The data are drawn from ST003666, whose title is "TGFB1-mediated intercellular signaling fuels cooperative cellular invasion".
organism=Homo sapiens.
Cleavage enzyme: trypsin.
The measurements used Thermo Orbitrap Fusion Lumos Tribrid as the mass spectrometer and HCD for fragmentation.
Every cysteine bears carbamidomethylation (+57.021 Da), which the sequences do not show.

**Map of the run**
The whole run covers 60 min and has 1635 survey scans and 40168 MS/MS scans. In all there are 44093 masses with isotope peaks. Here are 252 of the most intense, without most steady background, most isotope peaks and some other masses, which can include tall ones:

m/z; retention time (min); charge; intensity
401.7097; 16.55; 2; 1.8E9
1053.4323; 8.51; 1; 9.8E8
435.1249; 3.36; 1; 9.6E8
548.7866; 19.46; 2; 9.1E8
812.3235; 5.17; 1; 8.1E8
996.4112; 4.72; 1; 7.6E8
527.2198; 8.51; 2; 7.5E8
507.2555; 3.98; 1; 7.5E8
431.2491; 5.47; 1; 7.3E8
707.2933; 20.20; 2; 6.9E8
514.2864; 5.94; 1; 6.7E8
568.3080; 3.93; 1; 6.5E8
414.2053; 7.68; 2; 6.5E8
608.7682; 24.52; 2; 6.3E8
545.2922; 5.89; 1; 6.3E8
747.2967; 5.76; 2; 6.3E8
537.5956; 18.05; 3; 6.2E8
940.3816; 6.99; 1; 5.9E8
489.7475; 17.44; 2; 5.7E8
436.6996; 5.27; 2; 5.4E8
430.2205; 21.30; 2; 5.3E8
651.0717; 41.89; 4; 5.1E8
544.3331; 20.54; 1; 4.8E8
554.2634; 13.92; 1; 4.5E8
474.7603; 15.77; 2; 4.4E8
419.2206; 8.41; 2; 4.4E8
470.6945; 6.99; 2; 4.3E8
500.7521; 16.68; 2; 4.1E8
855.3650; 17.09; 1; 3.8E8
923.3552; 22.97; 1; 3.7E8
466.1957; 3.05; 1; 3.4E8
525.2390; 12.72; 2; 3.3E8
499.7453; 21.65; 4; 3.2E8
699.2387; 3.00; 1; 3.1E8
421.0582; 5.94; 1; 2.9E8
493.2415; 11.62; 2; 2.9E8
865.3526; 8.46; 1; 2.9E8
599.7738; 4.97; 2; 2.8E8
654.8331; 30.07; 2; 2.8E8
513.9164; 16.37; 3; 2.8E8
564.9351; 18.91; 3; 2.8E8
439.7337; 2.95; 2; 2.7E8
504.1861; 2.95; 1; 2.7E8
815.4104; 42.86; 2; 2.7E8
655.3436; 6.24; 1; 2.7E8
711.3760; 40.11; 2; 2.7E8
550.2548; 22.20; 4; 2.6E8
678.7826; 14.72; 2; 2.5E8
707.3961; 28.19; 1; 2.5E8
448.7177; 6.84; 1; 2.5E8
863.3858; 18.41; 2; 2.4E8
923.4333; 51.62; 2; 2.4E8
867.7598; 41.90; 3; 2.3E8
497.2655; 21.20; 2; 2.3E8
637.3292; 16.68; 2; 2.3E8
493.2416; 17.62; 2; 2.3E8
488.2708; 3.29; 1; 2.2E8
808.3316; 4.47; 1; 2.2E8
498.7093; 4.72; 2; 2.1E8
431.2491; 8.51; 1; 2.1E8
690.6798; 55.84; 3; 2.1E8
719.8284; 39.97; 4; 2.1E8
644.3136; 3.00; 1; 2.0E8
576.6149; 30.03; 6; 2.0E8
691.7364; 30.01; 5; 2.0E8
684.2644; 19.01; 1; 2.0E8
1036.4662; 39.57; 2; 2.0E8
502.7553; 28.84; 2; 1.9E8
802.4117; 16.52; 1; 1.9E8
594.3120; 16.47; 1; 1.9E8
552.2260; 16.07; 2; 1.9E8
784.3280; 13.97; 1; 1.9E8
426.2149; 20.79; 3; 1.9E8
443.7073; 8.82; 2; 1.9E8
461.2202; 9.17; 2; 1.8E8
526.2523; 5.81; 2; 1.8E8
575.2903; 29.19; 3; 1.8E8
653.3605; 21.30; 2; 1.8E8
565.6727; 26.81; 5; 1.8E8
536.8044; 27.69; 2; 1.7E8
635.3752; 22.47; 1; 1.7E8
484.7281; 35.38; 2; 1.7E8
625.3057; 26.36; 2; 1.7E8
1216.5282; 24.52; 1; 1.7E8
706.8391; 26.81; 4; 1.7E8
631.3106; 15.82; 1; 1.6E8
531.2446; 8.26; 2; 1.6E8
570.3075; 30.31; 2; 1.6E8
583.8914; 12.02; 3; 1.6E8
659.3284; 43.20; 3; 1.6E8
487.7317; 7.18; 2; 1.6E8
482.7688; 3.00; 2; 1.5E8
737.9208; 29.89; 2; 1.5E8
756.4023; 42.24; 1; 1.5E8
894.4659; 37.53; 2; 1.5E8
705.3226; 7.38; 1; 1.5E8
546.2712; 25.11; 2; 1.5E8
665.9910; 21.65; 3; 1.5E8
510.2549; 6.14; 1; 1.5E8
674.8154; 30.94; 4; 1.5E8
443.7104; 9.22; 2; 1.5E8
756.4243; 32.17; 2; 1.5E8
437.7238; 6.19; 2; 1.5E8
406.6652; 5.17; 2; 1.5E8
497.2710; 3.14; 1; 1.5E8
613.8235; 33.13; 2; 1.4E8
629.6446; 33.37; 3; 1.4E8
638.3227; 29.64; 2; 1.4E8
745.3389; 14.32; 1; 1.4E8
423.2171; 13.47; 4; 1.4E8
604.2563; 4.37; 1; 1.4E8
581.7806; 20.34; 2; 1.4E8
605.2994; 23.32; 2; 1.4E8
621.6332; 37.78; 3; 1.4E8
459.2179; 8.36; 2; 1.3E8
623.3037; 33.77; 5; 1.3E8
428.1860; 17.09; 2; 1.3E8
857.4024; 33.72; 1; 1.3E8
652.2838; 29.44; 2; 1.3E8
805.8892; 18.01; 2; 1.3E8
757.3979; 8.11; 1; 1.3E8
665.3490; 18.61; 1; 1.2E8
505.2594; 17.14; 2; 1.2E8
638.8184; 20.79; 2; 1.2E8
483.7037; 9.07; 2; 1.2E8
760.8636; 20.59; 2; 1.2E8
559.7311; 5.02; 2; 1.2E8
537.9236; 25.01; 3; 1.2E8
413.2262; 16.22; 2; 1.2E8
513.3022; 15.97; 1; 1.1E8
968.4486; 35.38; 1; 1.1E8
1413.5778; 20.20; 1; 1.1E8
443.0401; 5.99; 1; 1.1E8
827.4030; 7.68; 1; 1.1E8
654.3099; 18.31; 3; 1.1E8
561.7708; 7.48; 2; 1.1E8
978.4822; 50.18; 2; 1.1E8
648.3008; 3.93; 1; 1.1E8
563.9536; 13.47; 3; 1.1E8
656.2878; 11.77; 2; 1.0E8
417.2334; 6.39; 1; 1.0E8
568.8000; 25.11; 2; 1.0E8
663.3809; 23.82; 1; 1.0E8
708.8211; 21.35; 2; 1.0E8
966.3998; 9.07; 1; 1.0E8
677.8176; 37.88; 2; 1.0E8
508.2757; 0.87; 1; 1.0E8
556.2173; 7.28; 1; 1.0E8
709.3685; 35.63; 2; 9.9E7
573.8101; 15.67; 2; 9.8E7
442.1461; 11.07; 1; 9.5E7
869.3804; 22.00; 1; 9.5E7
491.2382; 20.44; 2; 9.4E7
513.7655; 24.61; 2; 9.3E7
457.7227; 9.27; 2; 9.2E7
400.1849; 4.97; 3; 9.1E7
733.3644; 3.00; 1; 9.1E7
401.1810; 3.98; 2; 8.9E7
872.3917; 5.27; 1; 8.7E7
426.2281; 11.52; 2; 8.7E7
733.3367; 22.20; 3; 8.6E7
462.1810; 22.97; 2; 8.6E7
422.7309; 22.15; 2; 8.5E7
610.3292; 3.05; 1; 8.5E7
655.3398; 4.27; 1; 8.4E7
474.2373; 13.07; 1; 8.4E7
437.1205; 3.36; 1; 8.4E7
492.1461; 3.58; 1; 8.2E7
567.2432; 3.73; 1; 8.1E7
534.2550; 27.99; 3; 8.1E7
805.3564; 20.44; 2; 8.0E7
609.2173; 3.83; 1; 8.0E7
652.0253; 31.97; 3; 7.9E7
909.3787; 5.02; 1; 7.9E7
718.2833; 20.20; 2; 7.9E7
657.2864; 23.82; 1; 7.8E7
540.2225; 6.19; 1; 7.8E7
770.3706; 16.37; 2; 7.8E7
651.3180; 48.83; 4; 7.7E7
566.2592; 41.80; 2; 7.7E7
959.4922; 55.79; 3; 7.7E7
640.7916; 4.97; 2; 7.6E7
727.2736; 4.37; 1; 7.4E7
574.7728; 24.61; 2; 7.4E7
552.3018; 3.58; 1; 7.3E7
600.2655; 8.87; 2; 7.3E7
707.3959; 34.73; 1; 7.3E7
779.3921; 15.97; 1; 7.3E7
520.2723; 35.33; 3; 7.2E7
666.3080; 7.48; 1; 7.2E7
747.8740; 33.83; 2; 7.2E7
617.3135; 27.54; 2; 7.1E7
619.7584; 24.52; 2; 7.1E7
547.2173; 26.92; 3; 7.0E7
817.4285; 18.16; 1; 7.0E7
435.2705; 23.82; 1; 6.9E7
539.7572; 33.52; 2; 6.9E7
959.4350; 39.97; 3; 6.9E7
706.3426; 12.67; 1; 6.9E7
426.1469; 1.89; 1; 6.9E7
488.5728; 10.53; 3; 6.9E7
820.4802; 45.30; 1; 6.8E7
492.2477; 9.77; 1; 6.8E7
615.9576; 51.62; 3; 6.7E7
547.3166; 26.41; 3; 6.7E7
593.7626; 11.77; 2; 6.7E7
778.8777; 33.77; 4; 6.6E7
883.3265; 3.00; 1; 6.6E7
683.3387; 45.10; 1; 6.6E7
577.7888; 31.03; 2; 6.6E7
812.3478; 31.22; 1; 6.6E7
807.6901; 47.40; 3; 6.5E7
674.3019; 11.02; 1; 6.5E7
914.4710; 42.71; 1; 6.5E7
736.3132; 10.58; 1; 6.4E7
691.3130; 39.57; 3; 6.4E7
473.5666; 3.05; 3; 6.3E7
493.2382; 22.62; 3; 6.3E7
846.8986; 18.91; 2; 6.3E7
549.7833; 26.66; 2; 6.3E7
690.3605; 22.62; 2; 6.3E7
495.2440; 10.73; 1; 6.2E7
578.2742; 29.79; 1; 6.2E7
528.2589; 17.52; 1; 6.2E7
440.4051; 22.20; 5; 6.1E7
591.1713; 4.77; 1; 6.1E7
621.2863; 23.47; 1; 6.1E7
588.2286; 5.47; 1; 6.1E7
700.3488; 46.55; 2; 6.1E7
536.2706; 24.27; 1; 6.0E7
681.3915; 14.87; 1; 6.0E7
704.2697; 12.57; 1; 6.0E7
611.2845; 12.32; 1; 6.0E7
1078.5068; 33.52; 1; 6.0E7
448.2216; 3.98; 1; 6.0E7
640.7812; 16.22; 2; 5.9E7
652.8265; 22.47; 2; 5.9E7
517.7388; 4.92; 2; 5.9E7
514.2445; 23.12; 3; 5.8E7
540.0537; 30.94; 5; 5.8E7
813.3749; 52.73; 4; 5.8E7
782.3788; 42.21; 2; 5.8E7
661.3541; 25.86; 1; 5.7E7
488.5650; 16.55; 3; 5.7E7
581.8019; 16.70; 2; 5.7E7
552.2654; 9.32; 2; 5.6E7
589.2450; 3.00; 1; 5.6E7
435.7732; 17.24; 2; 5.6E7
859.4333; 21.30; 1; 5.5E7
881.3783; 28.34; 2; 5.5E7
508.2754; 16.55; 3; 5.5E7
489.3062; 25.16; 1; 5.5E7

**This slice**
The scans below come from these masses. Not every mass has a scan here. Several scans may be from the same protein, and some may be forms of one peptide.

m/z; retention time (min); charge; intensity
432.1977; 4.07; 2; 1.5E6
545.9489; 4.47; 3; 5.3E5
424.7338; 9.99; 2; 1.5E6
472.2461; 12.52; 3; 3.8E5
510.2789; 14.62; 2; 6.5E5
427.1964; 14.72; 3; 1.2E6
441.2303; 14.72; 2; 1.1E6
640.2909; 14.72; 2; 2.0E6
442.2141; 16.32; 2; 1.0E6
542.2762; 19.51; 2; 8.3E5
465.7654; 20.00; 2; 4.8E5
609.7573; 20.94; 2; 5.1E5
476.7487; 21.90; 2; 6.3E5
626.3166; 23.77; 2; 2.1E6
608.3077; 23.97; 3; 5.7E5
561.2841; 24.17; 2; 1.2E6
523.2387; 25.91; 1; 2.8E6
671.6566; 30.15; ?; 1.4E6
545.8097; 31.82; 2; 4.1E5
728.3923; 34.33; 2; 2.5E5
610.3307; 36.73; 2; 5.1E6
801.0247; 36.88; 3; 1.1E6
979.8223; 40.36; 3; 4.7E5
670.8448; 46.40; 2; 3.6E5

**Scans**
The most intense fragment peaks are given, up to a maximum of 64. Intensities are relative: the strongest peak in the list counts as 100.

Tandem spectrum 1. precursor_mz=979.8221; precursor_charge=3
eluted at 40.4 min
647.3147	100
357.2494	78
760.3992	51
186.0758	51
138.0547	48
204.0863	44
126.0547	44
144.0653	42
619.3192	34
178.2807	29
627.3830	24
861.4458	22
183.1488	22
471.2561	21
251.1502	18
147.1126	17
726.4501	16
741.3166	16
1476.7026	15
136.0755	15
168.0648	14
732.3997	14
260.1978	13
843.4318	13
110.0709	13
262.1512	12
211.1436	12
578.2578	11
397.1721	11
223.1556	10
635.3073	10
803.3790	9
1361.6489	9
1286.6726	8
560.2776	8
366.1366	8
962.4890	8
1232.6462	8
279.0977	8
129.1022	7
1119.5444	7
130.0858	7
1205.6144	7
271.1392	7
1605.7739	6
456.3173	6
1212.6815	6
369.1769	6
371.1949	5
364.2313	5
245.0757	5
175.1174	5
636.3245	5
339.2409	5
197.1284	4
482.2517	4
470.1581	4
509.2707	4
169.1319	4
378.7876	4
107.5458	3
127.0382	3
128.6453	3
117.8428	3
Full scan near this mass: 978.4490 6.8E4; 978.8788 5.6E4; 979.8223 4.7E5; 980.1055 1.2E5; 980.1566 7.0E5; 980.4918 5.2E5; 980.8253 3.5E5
Labelled peaks: y1 = 147.1126, y2 = 260.1978, y3 = 357.2494, y4 = 456.3173, y6 = 627.3830, y7 = 726.4501, b2 = 279.0977, b5 = 635.3073, b10 = 1119.5444, b10(2+) = 560.2776, b11 = 1232.6462, b12 = 1361.6489, b13 = 1476.7026, b14(2+) = 803.3790, y1-18 = 129.1022, y1-17 = 130.0858, y3-18 = 339.2409, y16-18(2+) = 861.4458, HexNAc fragment oxonium = 138.0547, HexNAc fragment oxonium = 144.0653, HexNAc-2H2O oxonium = 168.0648, HexNAc-H2O oxonium = 186.0758, HexNAc oxonium = 204.0863, HexHexNAc oxonium = 366.1366, Y0(2+) = 1286.6726, int(VP-28) = 169.1319, int(PL-28) = 183.1488, int(VP) = 197.1284, int(PL) = 211.1436, int(ED) = 245.0757, int(VGN) = 271.1392, int(QLE) = 371.1949, Imm-Y = 136.0755
Leading candidate: YDLSRPTASQLEDELQVGNVPLK and O-linked sugar of composition HexNAc1Hex1 (+365.132 Da), position not fixed by the fragments
Estimated confidence: 90%
Source protein: Coiled-coil domain-containing protein 80 (CCDC80, Q76M96)

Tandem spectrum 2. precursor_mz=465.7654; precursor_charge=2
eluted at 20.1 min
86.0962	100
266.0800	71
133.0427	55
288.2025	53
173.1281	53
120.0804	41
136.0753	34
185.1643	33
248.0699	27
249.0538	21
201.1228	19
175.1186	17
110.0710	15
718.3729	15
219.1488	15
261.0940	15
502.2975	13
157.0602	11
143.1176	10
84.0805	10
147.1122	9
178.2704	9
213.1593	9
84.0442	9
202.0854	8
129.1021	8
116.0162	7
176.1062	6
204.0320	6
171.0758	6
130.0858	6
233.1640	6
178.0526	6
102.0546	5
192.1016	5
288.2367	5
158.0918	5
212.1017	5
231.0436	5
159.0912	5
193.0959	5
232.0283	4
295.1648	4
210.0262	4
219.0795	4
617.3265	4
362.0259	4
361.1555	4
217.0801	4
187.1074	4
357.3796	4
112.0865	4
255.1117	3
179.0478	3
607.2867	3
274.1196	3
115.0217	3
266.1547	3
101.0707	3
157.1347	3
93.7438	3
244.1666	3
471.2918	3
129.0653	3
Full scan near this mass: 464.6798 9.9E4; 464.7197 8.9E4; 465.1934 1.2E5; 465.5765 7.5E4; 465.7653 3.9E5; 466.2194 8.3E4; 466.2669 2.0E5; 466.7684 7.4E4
Labelled peaks: y1 = 175.1186, y2 = 288.2025, y4 = 502.2975, y5 = 617.3265, y6 = 718.3729, b2 = 213.1593, y1-17 = 158.0918, a2 = 185.1643, Imm-L/I = 86.0962, Imm-R-17 = 112.0865
Leading candidate: VLTDVDLR
Estimated confidence: 98%
Source protein: Coiled-coil domain-containing protein 80 (CCDC80, Q76M96)

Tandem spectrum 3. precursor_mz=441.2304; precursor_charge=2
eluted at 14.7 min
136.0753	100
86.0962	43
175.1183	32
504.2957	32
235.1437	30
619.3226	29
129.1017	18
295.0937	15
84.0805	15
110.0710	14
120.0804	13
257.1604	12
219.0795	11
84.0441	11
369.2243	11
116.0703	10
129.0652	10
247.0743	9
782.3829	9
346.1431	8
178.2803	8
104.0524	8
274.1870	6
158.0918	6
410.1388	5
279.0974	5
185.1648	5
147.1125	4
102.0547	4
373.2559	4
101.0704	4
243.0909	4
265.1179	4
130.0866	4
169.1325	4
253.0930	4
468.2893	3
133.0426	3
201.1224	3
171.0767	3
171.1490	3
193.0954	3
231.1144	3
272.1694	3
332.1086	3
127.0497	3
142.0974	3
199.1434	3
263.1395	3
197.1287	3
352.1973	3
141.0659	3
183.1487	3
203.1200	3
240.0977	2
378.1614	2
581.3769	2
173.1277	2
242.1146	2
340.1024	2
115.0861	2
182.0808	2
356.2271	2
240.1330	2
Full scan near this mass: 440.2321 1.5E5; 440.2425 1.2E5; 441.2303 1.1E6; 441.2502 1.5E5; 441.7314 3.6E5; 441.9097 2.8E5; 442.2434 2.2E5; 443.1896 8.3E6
Labelled peaks: y1 = 175.1183, y2 = 274.1870, y3 = 373.2559, y4 = 504.2957, y5 = 619.3226, y6 = 782.3829, b2 = 263.1395, b3 = 378.1614, y1-17 = 158.0918, y2-17 = 257.1604, y3-17 = 356.2271, a2 = 235.1437, int(VV-28) = 171.1490, int(VV) = 199.1434, int(MV-28) = 203.1200, int(DM-28) = 219.0795, int(MV) = 231.1144, int(DM) = 247.0743, int(YD) = 279.0974, int(DMV) = 346.1431, int(YDM) = 410.1388, Imm-M = 104.0524, Imm-Y = 136.0753
Leading candidate: VYDMVVR
Estimated confidence: 99%
Source protein: Laminin subunit beta-1 (LAMB1, P07942)

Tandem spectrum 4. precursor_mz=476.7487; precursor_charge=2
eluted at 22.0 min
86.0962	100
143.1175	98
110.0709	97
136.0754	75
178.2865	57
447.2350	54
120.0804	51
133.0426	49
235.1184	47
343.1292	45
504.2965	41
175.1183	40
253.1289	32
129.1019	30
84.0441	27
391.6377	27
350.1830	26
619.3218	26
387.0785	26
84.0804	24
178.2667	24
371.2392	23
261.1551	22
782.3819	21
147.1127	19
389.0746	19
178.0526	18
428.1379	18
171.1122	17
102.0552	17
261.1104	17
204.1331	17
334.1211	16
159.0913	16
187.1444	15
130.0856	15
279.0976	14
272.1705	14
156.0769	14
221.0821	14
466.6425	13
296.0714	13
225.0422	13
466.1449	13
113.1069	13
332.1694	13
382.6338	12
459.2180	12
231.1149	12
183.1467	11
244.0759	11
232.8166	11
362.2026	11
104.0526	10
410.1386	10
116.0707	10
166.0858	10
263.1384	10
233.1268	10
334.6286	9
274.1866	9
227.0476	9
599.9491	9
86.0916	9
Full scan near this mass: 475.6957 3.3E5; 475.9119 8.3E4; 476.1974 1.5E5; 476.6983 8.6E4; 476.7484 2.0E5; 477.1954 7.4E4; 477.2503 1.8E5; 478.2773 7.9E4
Against scan 3, the neutral mass is about 71.04 Da heavier. The peaks in common include that scan's y1, y2, y4, y5 and y6.
Labelled peaks: y1 = 175.1183, y2 = 274.1866, y4 = 504.2965, y5 = 619.3218, y6 = 782.3819, b2 = 171.1122, a2 = 143.1175, int(YDM) = 410.1386, Imm-M = 104.0526, Imm-Y = 136.0754
Leading candidate: AVYDMVVR
Estimated confidence: 75%
Other contenders: something unlisted (25%)
Source protein: Laminin subunit beta-1 (LAMB1, P07942), if the peptide is right

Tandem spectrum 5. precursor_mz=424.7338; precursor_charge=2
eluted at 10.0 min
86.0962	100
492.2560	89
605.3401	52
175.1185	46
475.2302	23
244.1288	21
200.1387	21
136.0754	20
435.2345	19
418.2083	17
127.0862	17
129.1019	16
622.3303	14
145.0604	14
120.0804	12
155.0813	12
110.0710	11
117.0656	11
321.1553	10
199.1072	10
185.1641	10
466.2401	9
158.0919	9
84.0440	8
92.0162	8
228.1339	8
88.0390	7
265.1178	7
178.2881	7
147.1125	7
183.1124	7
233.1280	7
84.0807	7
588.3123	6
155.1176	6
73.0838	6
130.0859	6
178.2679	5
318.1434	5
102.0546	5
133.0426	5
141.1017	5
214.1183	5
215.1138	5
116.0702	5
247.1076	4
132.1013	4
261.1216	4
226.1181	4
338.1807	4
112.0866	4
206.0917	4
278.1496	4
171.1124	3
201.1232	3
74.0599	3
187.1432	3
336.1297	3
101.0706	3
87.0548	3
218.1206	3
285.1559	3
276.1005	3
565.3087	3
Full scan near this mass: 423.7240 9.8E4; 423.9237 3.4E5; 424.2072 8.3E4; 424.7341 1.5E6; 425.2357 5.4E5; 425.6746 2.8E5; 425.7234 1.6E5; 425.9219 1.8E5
Labelled peaks: y1 = 175.1185, y2 = 338.1807, y3 = 435.2345, y4 = 492.2560, y5 = 605.3401, b2 = 145.0604, b3 = 244.1288, y1-17 = 158.0919, y2-17 = 321.1553, y3-17 = 418.2083, y4-17 = 475.2302, y5-17 = 588.3123, b3-18 = 226.1181, a2 = 117.0656, int(GP-28) = 127.0862, int(GP) = 155.0813, int(IG) = 171.1124, int(PY-28) = 233.1280, int(PY) = 261.1216, int(GPY) = 318.1434, Imm-L/I = 86.0962, Imm-R-17 = 112.0866, Imm-Y = 136.0754
Leading candidate: SGVIGPYR
Estimated confidence: 99%
Source protein: Laminin subunit beta-1 (LAMB1, P07942)

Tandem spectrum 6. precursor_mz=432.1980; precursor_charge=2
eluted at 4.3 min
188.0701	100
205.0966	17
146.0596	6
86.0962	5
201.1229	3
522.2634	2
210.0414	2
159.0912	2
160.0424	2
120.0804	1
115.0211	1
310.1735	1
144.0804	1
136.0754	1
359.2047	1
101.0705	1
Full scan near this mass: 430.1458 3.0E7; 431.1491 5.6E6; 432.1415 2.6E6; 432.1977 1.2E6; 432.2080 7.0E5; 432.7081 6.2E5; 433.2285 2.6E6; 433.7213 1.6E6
Labelled peaks: y3 = 359.2047, y4 = 522.2634, Imm-Y = 136.0754
Leading candidate: EDPYSPR
Estimated confidence: 65%
Other contenders: something unlisted (35%)
Source protein: Laminin subunit beta-1 (LAMB1, P07942), if the peptide is right

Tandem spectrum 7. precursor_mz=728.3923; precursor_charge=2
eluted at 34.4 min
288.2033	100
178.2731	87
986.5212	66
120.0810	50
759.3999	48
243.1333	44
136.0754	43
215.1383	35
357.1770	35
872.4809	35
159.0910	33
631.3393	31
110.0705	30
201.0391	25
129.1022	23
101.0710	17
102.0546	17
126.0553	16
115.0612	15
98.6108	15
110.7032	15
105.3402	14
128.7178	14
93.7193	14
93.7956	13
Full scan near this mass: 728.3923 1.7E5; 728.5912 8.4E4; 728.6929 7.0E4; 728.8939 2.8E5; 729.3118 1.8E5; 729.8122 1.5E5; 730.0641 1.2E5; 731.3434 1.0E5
Labelled peaks: y2 = 288.2033, y5 = 631.3393, y6 = 759.3999, y7 = 872.4809, y8 = 986.5212, b2 = 243.1333, b3 = 357.1770, a2 = 215.1383, Imm-Q = 101.0710, Imm-E = 102.0546
Leading candidate: IENLNIQVEDIR
Estimated confidence: 99%
Source protein: Lysyl oxidase homolog 2 (LOXL2, Q9Y4K0)

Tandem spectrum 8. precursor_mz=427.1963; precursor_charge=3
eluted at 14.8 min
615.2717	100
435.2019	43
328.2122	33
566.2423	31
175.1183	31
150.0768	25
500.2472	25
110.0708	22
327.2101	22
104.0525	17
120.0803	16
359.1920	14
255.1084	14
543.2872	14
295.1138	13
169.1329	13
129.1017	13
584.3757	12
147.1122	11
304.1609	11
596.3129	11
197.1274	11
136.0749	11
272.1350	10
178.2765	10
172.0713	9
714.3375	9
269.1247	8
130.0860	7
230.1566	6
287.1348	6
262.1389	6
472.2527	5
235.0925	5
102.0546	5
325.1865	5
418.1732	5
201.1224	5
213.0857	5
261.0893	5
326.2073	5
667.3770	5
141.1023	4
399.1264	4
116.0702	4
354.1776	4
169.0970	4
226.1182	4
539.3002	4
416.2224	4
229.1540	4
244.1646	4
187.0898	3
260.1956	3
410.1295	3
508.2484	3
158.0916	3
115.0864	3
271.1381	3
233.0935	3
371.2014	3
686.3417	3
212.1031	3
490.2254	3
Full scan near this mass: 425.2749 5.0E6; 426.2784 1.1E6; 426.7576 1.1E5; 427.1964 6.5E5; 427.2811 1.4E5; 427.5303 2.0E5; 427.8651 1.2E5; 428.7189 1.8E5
Labelled peaks: y1 = 175.1183, y2 = 304.1609, y3 = 435.2019, y4 = 566.2423, b2 = 272.1350, b3 = 371.2014, b4 = 500.2472, b5 = 615.2717, b6 = 714.3375, y1-17 = 158.0916, y2-17 = 287.1348, y3-17 = 418.1732, b2-17 = 255.1084, b3-17 = 354.1776, a4 = 472.2527, a6 = 686.3417, int(ME-28) = 233.0935, int(ME) = 261.0893, Imm-E = 102.0546, Imm-M = 104.0525
Leading candidate: DRVEDVMMER
Estimated confidence: 99%
Source protein: Laminin subunit beta-1 (LAMB1, P07942)

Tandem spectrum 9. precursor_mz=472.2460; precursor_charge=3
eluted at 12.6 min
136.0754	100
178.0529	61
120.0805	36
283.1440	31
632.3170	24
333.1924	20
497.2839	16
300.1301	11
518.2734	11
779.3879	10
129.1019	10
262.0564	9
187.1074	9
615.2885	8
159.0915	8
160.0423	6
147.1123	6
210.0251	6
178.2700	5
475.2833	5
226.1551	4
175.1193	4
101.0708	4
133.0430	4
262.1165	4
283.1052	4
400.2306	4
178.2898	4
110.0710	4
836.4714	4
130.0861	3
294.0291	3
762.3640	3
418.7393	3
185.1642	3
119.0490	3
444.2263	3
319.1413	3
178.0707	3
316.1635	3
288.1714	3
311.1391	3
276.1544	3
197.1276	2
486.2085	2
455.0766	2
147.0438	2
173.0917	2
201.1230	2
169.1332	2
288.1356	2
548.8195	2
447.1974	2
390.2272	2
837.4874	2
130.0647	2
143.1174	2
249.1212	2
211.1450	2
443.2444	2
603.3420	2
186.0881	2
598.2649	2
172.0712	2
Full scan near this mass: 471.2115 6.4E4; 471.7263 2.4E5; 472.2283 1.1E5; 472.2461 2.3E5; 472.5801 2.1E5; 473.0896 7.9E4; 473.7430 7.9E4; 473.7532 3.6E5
Labelled peaks: y1 = 175.1193, y3 = 400.2306, y4 = 497.2839, y7(2+) = 390.2272, y8 = 836.4714, y8(2+) = 418.7393, y9(2+) = 475.2833, y10(2+) = 548.8195, a1 = 133.0430, Imm-Q = 101.0708, Imm-F = 120.0805
Leading candidate: CGTFLGGPKPPQR
Estimated confidence: 80%
Other contenders: something unlisted (20%)
Source protein: Cathepsin B (CTSB, P07858), if the peptide is right

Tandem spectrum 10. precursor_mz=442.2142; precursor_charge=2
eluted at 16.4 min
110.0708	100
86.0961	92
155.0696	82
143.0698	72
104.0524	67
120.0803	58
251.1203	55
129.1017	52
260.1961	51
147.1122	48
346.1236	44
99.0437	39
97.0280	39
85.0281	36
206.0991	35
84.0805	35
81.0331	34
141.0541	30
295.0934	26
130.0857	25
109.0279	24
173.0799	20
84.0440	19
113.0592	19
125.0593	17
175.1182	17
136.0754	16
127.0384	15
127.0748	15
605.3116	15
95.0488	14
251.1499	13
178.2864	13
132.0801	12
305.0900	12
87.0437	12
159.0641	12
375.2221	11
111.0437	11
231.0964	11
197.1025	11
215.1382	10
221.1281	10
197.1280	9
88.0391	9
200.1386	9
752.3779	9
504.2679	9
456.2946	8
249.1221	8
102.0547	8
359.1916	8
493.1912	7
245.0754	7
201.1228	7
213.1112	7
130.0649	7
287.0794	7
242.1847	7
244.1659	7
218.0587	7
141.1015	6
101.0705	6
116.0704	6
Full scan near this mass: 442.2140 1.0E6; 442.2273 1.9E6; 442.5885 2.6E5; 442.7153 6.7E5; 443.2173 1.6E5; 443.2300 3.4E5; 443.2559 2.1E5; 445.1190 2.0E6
Labelled peaks: y1 = 147.1122, y2 = 260.1961, y3 = 375.2221, y4 = 504.2679, y5 = 605.3116, y6 = 752.3779, y1-18 = 129.1017, y1-17 = 130.0857, y2-18 = 242.1847, a2 = 251.1203, int(TED) = 346.1236, int(FTED) = 493.1912, Imm-E-18 = 84.0440, Imm-K-17 = 84.0805, Imm-L/I = 86.0961, Imm-D = 88.0391, Imm-E = 102.0547, Imm-M = 104.0524, Imm-F = 120.0803
Leading candidate: MFTEDLK
Estimated confidence: 95%
Source protein: Cathepsin B (CTSB, P07858)

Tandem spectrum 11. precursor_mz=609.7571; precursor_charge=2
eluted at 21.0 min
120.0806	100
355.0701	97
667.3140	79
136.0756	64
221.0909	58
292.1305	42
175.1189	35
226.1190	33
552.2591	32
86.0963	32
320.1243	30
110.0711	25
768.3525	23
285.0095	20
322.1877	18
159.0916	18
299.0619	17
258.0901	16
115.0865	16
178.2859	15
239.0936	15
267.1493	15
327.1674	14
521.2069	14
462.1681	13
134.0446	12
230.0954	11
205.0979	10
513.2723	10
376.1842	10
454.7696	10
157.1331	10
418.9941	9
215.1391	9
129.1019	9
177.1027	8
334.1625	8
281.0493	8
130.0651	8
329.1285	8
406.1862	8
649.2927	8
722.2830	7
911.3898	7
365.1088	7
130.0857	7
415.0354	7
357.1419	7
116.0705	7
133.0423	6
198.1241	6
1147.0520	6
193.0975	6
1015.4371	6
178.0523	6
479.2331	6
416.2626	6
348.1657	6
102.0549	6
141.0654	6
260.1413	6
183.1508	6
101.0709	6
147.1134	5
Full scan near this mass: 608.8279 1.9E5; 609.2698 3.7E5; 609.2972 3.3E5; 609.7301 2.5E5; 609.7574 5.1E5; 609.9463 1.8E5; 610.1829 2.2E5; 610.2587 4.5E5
Labelled peaks: y1 = 175.1189, y2 = 322.1877, y6 = 768.3525, b2 = 205.0979, b3 = 320.1243, y5-18 = 649.2927, a2 = 177.1027, a3 = 292.1305, Imm-E = 102.0549, Imm-F = 120.0806
Leading candidate: FGDMTSEEFR
Estimated confidence: 85%
Other contenders: something unlisted (15%)
Source protein: Procathepsin L (CTSL, P07711)

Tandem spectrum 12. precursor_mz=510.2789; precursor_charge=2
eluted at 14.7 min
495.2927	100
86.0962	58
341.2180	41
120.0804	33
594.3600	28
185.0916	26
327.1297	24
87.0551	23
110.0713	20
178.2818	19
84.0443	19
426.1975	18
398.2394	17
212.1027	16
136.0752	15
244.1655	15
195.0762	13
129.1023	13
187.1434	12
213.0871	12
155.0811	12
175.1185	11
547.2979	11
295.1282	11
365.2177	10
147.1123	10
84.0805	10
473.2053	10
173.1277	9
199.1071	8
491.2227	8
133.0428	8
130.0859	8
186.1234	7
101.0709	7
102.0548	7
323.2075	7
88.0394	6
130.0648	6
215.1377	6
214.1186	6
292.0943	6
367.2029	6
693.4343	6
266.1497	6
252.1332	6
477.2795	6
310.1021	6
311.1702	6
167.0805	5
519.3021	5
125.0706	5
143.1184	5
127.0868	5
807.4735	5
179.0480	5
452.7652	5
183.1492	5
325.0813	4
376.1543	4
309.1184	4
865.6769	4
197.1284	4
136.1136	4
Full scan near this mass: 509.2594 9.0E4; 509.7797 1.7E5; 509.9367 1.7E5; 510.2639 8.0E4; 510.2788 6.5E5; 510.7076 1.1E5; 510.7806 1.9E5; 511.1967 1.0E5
Labelled peaks: y1 = 147.1123, y2 = 244.1655, y3 = 341.2180, y4 = 398.2394, y5 = 495.2927, y6 = 594.3600, y7 = 693.4343, y8 = 807.4735, y9(2+) = 452.7652, b2 = 213.0871, b3 = 327.1297, b4 = 426.1975, y1-18 = 129.1023, y1-17 = 130.0859, y3-18 = 323.2075, b2-18 = 195.0762, b3-18 = 309.1184, b3-17 = 310.1021, a1 = 88.0394, a2 = 185.0916, int(PG-28) = 127.0868, int(PG) = 155.0811, int(NV-28) = 186.1234, int(VP) = 197.1284, int(PN) = 212.1027, int(NV) = 214.1186, int(PGP) = 252.1332, int(PNV) = 311.1702, Imm-K-17 = 84.0805, Imm-N = 87.0551
Leading candidate: DPNVVPGPPK
Estimated confidence: 99%
Source protein: Coiled-coil domain-containing protein 80 (CCDC80, Q76M96)

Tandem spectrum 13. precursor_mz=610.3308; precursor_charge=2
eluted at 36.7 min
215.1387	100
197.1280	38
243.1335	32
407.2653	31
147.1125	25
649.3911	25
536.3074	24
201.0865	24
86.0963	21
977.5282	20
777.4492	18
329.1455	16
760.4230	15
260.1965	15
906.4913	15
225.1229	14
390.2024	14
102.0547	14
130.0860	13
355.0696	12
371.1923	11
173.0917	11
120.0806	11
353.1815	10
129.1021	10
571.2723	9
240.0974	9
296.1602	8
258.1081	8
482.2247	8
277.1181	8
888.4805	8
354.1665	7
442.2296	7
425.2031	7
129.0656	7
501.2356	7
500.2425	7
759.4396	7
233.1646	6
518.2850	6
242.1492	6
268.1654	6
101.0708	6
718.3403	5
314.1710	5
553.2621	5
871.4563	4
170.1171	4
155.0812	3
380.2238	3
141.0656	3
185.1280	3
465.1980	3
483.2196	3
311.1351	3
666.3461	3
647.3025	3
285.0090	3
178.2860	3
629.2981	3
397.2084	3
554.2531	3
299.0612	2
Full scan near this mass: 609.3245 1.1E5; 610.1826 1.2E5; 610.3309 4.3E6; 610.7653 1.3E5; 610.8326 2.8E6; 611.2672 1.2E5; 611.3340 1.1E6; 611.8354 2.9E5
Labelled peaks: y1 = 147.1125, y2 = 260.1965, y3 = 407.2653, y4 = 536.3074, y5 = 649.3911, y6 = 777.4492, y7 = 906.4913, y8 = 977.5282, b2 = 243.1335, b3 = 314.1710, b5 = 571.2723, y1-18 = 129.1021, y1-17 = 130.0860, y6-18 = 759.4396, y6-17 = 760.4230, y6-18(2+) = 380.2238, y7-18 = 888.4805, b2-18 = 225.1229, b3-18 = 296.1602, b4-18 = 425.2031, b5-18 = 553.2621, b6-18 = 666.3461, a1 = 102.0547, a2 = 215.1387, int(AE-28) = 173.0917, int(LA) = 185.1280, int(AE) = 201.0865, int(EQ-18) = 240.0974, int(QL) = 242.1492, int(EQ) = 258.1081, int(EF) = 277.1181, int(AEQ-18) = 311.1351, int(AEQ) = 329.1455, int(EQL-18) = 353.1815, int(EQL) = 371.1923, int(LEF) = 390.2024, int(LAEQ) = 442.2296, Imm-L/I = 86.0963, Imm-Q = 101.0708, Imm-F = 120.0806
Leading candidate: ELAEQLEFIK
Estimated confidence: 99%
Source protein: Laminin subunit beta-1 (LAMB1, P07942)

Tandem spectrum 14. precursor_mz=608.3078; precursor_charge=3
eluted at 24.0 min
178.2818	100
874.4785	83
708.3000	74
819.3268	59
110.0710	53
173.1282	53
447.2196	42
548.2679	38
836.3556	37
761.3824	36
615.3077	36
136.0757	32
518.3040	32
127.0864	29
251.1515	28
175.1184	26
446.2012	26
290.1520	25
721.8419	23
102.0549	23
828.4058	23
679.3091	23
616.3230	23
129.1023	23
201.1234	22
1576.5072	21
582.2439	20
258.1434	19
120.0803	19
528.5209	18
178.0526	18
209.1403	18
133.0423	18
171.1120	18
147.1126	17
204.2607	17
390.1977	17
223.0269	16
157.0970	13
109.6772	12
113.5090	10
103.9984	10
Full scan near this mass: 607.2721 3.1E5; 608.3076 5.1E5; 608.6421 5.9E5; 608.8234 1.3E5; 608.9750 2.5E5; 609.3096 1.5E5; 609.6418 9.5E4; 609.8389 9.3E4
Labelled peaks: y1 = 147.1126, y3 = 390.1977, y4 = 447.2196, y5 = 548.2679, y6 = 708.3000, y7 = 836.3556, y12(2+) = 721.8419, b2 = 171.1120, b5 = 518.3040, b8 = 874.4785, y1-18 = 129.1023, y2-18 = 258.1434, y7-17 = 819.3268, int(IH) = 251.1515, Imm-E = 102.0549, Imm-H = 110.0710, Imm-C(cam) = 133.0423
Leading candidate: IGPIHLNEIQCTGNEK
Estimated confidence: 99%
Source protein: Lysyl oxidase homolog 2 (LOXL2, Q9Y4K0)

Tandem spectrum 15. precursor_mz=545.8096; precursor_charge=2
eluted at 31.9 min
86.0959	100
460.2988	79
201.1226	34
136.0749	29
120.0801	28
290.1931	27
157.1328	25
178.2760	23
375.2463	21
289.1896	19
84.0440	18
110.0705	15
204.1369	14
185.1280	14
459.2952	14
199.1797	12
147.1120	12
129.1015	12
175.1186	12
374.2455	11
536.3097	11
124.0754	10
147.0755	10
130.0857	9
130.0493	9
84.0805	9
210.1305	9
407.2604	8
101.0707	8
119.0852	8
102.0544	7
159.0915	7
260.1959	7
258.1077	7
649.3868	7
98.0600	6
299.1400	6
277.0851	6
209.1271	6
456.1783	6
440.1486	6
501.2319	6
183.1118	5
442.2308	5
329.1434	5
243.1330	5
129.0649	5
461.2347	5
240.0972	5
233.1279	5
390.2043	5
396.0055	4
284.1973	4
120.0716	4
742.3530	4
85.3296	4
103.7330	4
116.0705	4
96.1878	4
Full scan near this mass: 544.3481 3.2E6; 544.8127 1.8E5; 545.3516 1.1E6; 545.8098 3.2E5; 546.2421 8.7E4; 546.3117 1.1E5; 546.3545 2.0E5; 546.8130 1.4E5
Against scan 13, the neutral mass is about 129.04 Da lighter. Shared peaks include scan 13's y1, y2, y3, y4 and y5. Shifted by that mass: that scan's b3 to 185.1280 (b2 here), b5 to 442.2308 (b4 here).
Labelled peaks: y1 = 147.1120, y2 = 260.1959, y3 = 407.2604, y4 = 536.3097, y5 = 649.3868, b2 = 185.1280, b4 = 442.2308, y1-18 = 129.1015, y1-17 = 130.0857, a2 = 157.1328, int(AEQ) = 329.1434, Imm-E-18 = 84.0440, Imm-K-17 = 84.0805, Imm-L/I = 86.0959, Imm-Q = 101.0707, Imm-E = 102.0544, Imm-F = 120.0801
Leading candidate: LAEQLEFIK
Estimated confidence: 90%
Source protein: Laminin subunit beta-1 (LAMB1, P07942)

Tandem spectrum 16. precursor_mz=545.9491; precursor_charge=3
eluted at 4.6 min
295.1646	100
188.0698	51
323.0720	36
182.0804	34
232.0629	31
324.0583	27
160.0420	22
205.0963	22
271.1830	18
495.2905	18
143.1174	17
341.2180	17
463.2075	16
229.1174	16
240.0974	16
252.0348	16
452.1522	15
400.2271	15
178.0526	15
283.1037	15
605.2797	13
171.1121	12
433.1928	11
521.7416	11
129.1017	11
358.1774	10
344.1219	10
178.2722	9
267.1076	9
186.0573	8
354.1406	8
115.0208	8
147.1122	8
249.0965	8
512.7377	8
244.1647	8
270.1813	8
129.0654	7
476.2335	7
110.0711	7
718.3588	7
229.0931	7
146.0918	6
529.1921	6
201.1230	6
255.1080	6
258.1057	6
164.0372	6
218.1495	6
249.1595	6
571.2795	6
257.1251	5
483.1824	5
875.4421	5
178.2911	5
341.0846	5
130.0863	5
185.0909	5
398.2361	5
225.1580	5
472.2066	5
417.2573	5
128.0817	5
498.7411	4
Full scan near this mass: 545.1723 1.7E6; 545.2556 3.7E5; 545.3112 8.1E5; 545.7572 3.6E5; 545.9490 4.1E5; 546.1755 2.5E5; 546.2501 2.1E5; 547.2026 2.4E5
Against scan 12, this peptide measures about 616.28 Da heavier. Shared peaks include that scan's y1, y2, y3, y4 and y5.
Labelled peaks: y1 = 147.1122, y2 = 244.1647, y3 = 341.2180, y3(2+) = 171.1121, y4 = 398.2361, y5 = 495.2905, b2 = 267.1076, b8(2+) = 472.2066, b9(2+) = 521.7416, b10(2+) = 571.2795, y1-18 = 129.1017, y1-17 = 130.0863, b2-18 = 249.0965, b8-18(2+) = 463.2075, b9-18(2+) = 512.7377, Imm-H = 110.0711
Leading candidate: EHGHRDPNVVPGPPK
Estimated confidence: 99%
Source protein: Coiled-coil domain-containing protein 80 (CCDC80, Q76M96)

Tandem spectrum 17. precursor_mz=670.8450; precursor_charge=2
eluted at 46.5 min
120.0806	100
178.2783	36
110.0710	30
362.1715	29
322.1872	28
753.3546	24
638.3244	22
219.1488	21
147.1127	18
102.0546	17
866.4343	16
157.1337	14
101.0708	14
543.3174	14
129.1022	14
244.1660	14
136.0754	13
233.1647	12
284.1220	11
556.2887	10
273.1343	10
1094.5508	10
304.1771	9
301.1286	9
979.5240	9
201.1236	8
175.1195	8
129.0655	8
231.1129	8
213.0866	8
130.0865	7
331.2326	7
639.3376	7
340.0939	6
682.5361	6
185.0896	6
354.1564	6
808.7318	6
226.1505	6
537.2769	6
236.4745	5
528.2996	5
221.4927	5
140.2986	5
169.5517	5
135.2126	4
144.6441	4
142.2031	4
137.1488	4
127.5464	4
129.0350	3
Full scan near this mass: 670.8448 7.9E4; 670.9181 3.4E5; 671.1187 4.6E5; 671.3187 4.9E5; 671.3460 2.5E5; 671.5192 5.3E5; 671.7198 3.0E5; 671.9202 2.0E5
Labelled peaks: y1 = 175.1195, y4 = 537.2769, y5 = 638.3244, y6 = 753.3546, y7 = 866.4343, y8 = 979.5240, y9 = 1094.5508, b3 = 362.1715, a2 = 219.1488, Imm-Q = 101.0708, Imm-F = 120.0806
Leading candidate: VFDLIDTFQSR
Estimated confidence: 99%
Source protein: Coiled-coil domain-containing protein 80 (CCDC80, Q76M96)

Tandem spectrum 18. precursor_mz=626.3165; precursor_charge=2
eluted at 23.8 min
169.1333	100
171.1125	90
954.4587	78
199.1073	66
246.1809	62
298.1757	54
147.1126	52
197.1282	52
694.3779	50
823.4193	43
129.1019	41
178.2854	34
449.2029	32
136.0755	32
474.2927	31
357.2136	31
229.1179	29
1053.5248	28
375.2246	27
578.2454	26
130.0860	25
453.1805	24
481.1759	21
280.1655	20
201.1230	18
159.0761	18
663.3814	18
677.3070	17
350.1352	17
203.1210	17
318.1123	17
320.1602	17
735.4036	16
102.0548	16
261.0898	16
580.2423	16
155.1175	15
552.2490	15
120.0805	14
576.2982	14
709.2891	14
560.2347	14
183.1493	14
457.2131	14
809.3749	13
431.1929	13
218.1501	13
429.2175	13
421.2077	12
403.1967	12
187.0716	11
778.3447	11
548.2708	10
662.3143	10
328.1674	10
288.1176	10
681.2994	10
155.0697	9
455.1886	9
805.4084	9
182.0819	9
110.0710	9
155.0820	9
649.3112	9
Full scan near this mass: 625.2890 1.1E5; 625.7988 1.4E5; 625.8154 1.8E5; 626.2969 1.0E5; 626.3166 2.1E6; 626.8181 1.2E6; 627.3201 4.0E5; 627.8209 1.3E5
Labelled peaks: y1 = 147.1126, y2 = 246.1809, y3 = 375.2246, y4 = 474.2927, y6 = 694.3779, y7 = 823.4193, y8 = 954.4587, y9 = 1053.5248, b2 = 199.1073, b3 = 298.1757, b4 = 429.2175, b7 = 778.3447, y1-18 = 129.1019, y1-17 = 130.0860, y3-18 = 357.2136, y7-18 = 805.4084, b3-18 = 280.1655, a2 = 171.1125, int(EG-28) = 159.0761, int(PV-28) = 169.1333, int(EG) = 187.0716, int(PV) = 197.1282, int(VE-28) = 201.1230, int(VE) = 229.1179, int(ME) = 261.0898, int(MEG) = 318.1123, int(GYV) = 320.1602, int(PVM) = 328.1674, int(EGY) = 350.1352, int(EGYV) = 449.2029, int(PVME) = 457.2131, int(MEGY) = 481.1759, Imm-E = 102.0548, Imm-Y = 136.0755
Leading candidate: TPVMEGYVEVK
Estimated confidence: 99%
Source protein: Lysyl oxidase homolog 2 (LOXL2, Q9Y4K0)

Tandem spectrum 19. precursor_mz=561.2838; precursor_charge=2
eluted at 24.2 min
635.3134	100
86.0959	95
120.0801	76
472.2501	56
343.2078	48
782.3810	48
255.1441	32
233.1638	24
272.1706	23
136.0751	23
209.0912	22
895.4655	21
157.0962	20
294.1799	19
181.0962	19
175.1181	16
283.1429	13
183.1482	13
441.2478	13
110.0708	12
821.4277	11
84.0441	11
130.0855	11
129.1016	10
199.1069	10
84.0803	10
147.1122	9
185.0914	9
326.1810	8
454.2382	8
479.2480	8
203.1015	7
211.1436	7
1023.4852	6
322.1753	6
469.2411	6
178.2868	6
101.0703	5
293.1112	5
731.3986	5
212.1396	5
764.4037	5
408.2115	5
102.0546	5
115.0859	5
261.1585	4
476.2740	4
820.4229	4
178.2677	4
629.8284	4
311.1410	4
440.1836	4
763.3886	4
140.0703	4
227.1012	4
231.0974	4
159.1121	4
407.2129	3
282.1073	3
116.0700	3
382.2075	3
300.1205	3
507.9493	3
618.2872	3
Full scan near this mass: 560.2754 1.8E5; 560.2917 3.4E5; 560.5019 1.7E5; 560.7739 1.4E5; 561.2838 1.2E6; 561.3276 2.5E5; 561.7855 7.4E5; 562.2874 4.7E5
Labelled peaks: y1 = 175.1181, y2 = 272.1706, y3 = 343.2078, y4 = 472.2501, y5 = 635.3134, y6 = 782.3810, y7 = 895.4655, b2 = 227.1012, y2-17 = 255.1441, y3-17 = 326.1810, y4-18 = 454.2382, y5-17 = 618.2872, b2-18 = 209.0912, b3-18 = 322.1753, b4-18 = 469.2411, a1 = 102.0546, a2 = 199.1069, int(PL-28) = 183.1482, int(PL) = 211.1436, int(LF-28) = 233.1638, int(LF) = 261.1585, int(YE) = 293.1112, int(FYE) = 440.1836, Imm-E-18 = 84.0441, Imm-L/I = 86.0959, Imm-F = 120.0801, Imm-Y = 136.0751
Leading candidate: EPLFYEAPR
Estimated confidence: 99%
Source protein: Procathepsin L (CTSL, P07711)

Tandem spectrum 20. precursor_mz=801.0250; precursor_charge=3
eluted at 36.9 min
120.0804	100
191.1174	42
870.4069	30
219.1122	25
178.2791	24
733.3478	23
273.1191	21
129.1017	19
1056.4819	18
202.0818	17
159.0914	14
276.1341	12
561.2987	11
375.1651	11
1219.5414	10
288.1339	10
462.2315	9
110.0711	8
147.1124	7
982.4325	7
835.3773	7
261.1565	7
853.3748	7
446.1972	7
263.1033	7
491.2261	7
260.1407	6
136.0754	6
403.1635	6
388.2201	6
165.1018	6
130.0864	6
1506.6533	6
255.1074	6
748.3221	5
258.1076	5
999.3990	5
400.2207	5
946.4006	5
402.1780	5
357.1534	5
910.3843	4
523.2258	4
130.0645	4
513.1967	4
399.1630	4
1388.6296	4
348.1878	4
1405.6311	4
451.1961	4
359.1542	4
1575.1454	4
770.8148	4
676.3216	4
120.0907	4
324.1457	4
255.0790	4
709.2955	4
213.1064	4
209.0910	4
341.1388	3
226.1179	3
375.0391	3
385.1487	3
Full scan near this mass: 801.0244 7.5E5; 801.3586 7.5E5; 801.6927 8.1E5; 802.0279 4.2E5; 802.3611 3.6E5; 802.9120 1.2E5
Labelled peaks: y1 = 147.1124, y2 = 261.1565, y3 = 348.1878, y4 = 462.2315, y5 = 561.2987, y6 = 676.3216, y7 = 733.3478, y8 = 870.4069, y9 = 1056.4819, y10 = 1219.5414, y11 = 1405.6311, y12 = 1506.6533, b2 = 219.1122, b5 = 491.2261, y1-18 = 129.1017, y1-17 = 130.0864, y8-17 = 853.3748, y16-18(2+) = 982.4325, b3-18 = 288.1339, b4-18 = 402.1780, b4-17 = 403.1635, a2 = 191.1174, int(SN) = 202.0818, int(ASN-18) = 255.1074, int(QE) = 258.1076, int(ASN) = 273.1191, int(FQ) = 276.1341, int(WH) = 324.1457, int(QET) = 359.1542, int(TWY) = 451.1961, Imm-H = 110.0711, Imm-F = 120.0804, Imm-Y = 136.0754, Imm-W = 159.0914
Leading candidate: FASNAFQETWYWHGDVNSNK
Estimated confidence: 99%
Source protein: Lysyl oxidase homolog 2 (LOXL2, Q9Y4K0)

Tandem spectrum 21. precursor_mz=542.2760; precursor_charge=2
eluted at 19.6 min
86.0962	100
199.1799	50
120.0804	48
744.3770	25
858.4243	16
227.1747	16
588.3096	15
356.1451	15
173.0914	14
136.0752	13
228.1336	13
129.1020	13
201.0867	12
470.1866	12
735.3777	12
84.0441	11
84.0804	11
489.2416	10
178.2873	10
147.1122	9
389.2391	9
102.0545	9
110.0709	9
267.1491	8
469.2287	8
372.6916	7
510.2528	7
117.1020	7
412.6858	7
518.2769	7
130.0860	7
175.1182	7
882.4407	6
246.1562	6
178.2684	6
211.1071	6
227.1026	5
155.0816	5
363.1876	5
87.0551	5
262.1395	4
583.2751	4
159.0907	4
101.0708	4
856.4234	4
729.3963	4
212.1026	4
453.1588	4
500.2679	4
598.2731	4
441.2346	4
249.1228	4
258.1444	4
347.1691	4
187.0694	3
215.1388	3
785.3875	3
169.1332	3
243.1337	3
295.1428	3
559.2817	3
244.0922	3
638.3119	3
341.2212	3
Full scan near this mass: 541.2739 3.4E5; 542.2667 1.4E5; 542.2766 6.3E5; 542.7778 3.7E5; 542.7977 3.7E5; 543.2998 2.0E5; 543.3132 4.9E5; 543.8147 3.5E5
Labelled peaks: y1 = 147.1122, y2 = 262.1395, y3 = 363.1876, y4 = 510.2528, y5 = 638.3119, y6 = 785.3875, y7 = 856.4234, b2 = 228.1336, y1-18 = 129.1020, y1-17 = 130.0860, b2-17 = 211.1071, Imm-Q-17 = 84.0441, Imm-K-17 = 84.0804, Imm-Q = 101.0708, Imm-F = 120.0804
Leading candidate: VQAFQFTDK
Estimated confidence: 98%
Source protein: Peroxiredoxin-1 (PRDX1, Q06830)

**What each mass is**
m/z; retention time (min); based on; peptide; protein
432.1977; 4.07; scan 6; EDPYSPR (uncertain); LAMB1, if the peptide is right
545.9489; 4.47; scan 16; EHGHRDPNVVPGPPK; CCDC80
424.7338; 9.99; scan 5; SGVIGPYR; LAMB1
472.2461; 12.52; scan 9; CGTFLGGPKPPQR (uncertain); CTSB, if the peptide is right
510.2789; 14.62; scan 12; DPNVVPGPPK; CCDC80
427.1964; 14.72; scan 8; DRVEDVMMER; LAMB1
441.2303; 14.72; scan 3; VYDMVVR; LAMB1
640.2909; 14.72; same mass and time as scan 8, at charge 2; DRVEDVMMER; LAMB1
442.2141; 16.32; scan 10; MFTEDLK; CTSB
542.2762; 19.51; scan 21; VQAFQFTDK; PRDX1
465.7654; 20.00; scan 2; VLTDVDLR; CCDC80
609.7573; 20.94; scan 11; FGDMTSEEFR; CTSL
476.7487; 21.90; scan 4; AVYDMVVR (uncertain); LAMB1, if the peptide is right
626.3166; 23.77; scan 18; TPVMEGYVEVK; LOXL2
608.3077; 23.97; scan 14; IGPIHLNEIQCTGNEK; LOXL2
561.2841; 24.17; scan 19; EPLFYEAPR; CTSL
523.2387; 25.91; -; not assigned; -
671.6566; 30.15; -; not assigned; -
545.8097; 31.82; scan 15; LAEQLEFIK; LAMB1
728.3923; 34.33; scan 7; IENLNIQVEDIR; LOXL2
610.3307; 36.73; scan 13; ELAEQLEFIK; LAMB1
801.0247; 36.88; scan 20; FASNAFQETWYWHGDVNSNK; LOXL2
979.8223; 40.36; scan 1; YDLSRPTASQLEDELQVGNVPLK, carrying O-linked sugar of composition HexNAc1Hex1 (+365.132 Da) at an undetermined site; CCDC80
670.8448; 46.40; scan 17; VFDLIDTFQSR; CCDC80

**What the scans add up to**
- Scans 1, 2, 12, 16 and 17: 5 peptides of Coiled-coil domain-containing protein 80 (CCDC80, Q76M96). These scans cover residues 472-486, 510-532, 715-722 and 736-746 of its 950 residues.
- Scans 3, 5, 8, 13 and 15: 5 peptides of Laminin subunit beta-1 (LAMB1, P07942). These scans cover residues 262-268, 1210-1217, 1301-1310 and 1354-1363 of its 1786 residues. Scans 4 and 6 may belong here too.
- Scans 7, 14, 18 and 20: 4 peptides of Lysyl oxidase homolog 2 (LOXL2, Q9Y4K0). These scans cover residues 176-187, 199-209, 385-400 and 484-503 of its 774 residues.
- Scans 11 and 19: 2 peptides of Procathepsin L (CTSL, P07711). These scans cover residues 80-89 and 108-116 of its 333 residues.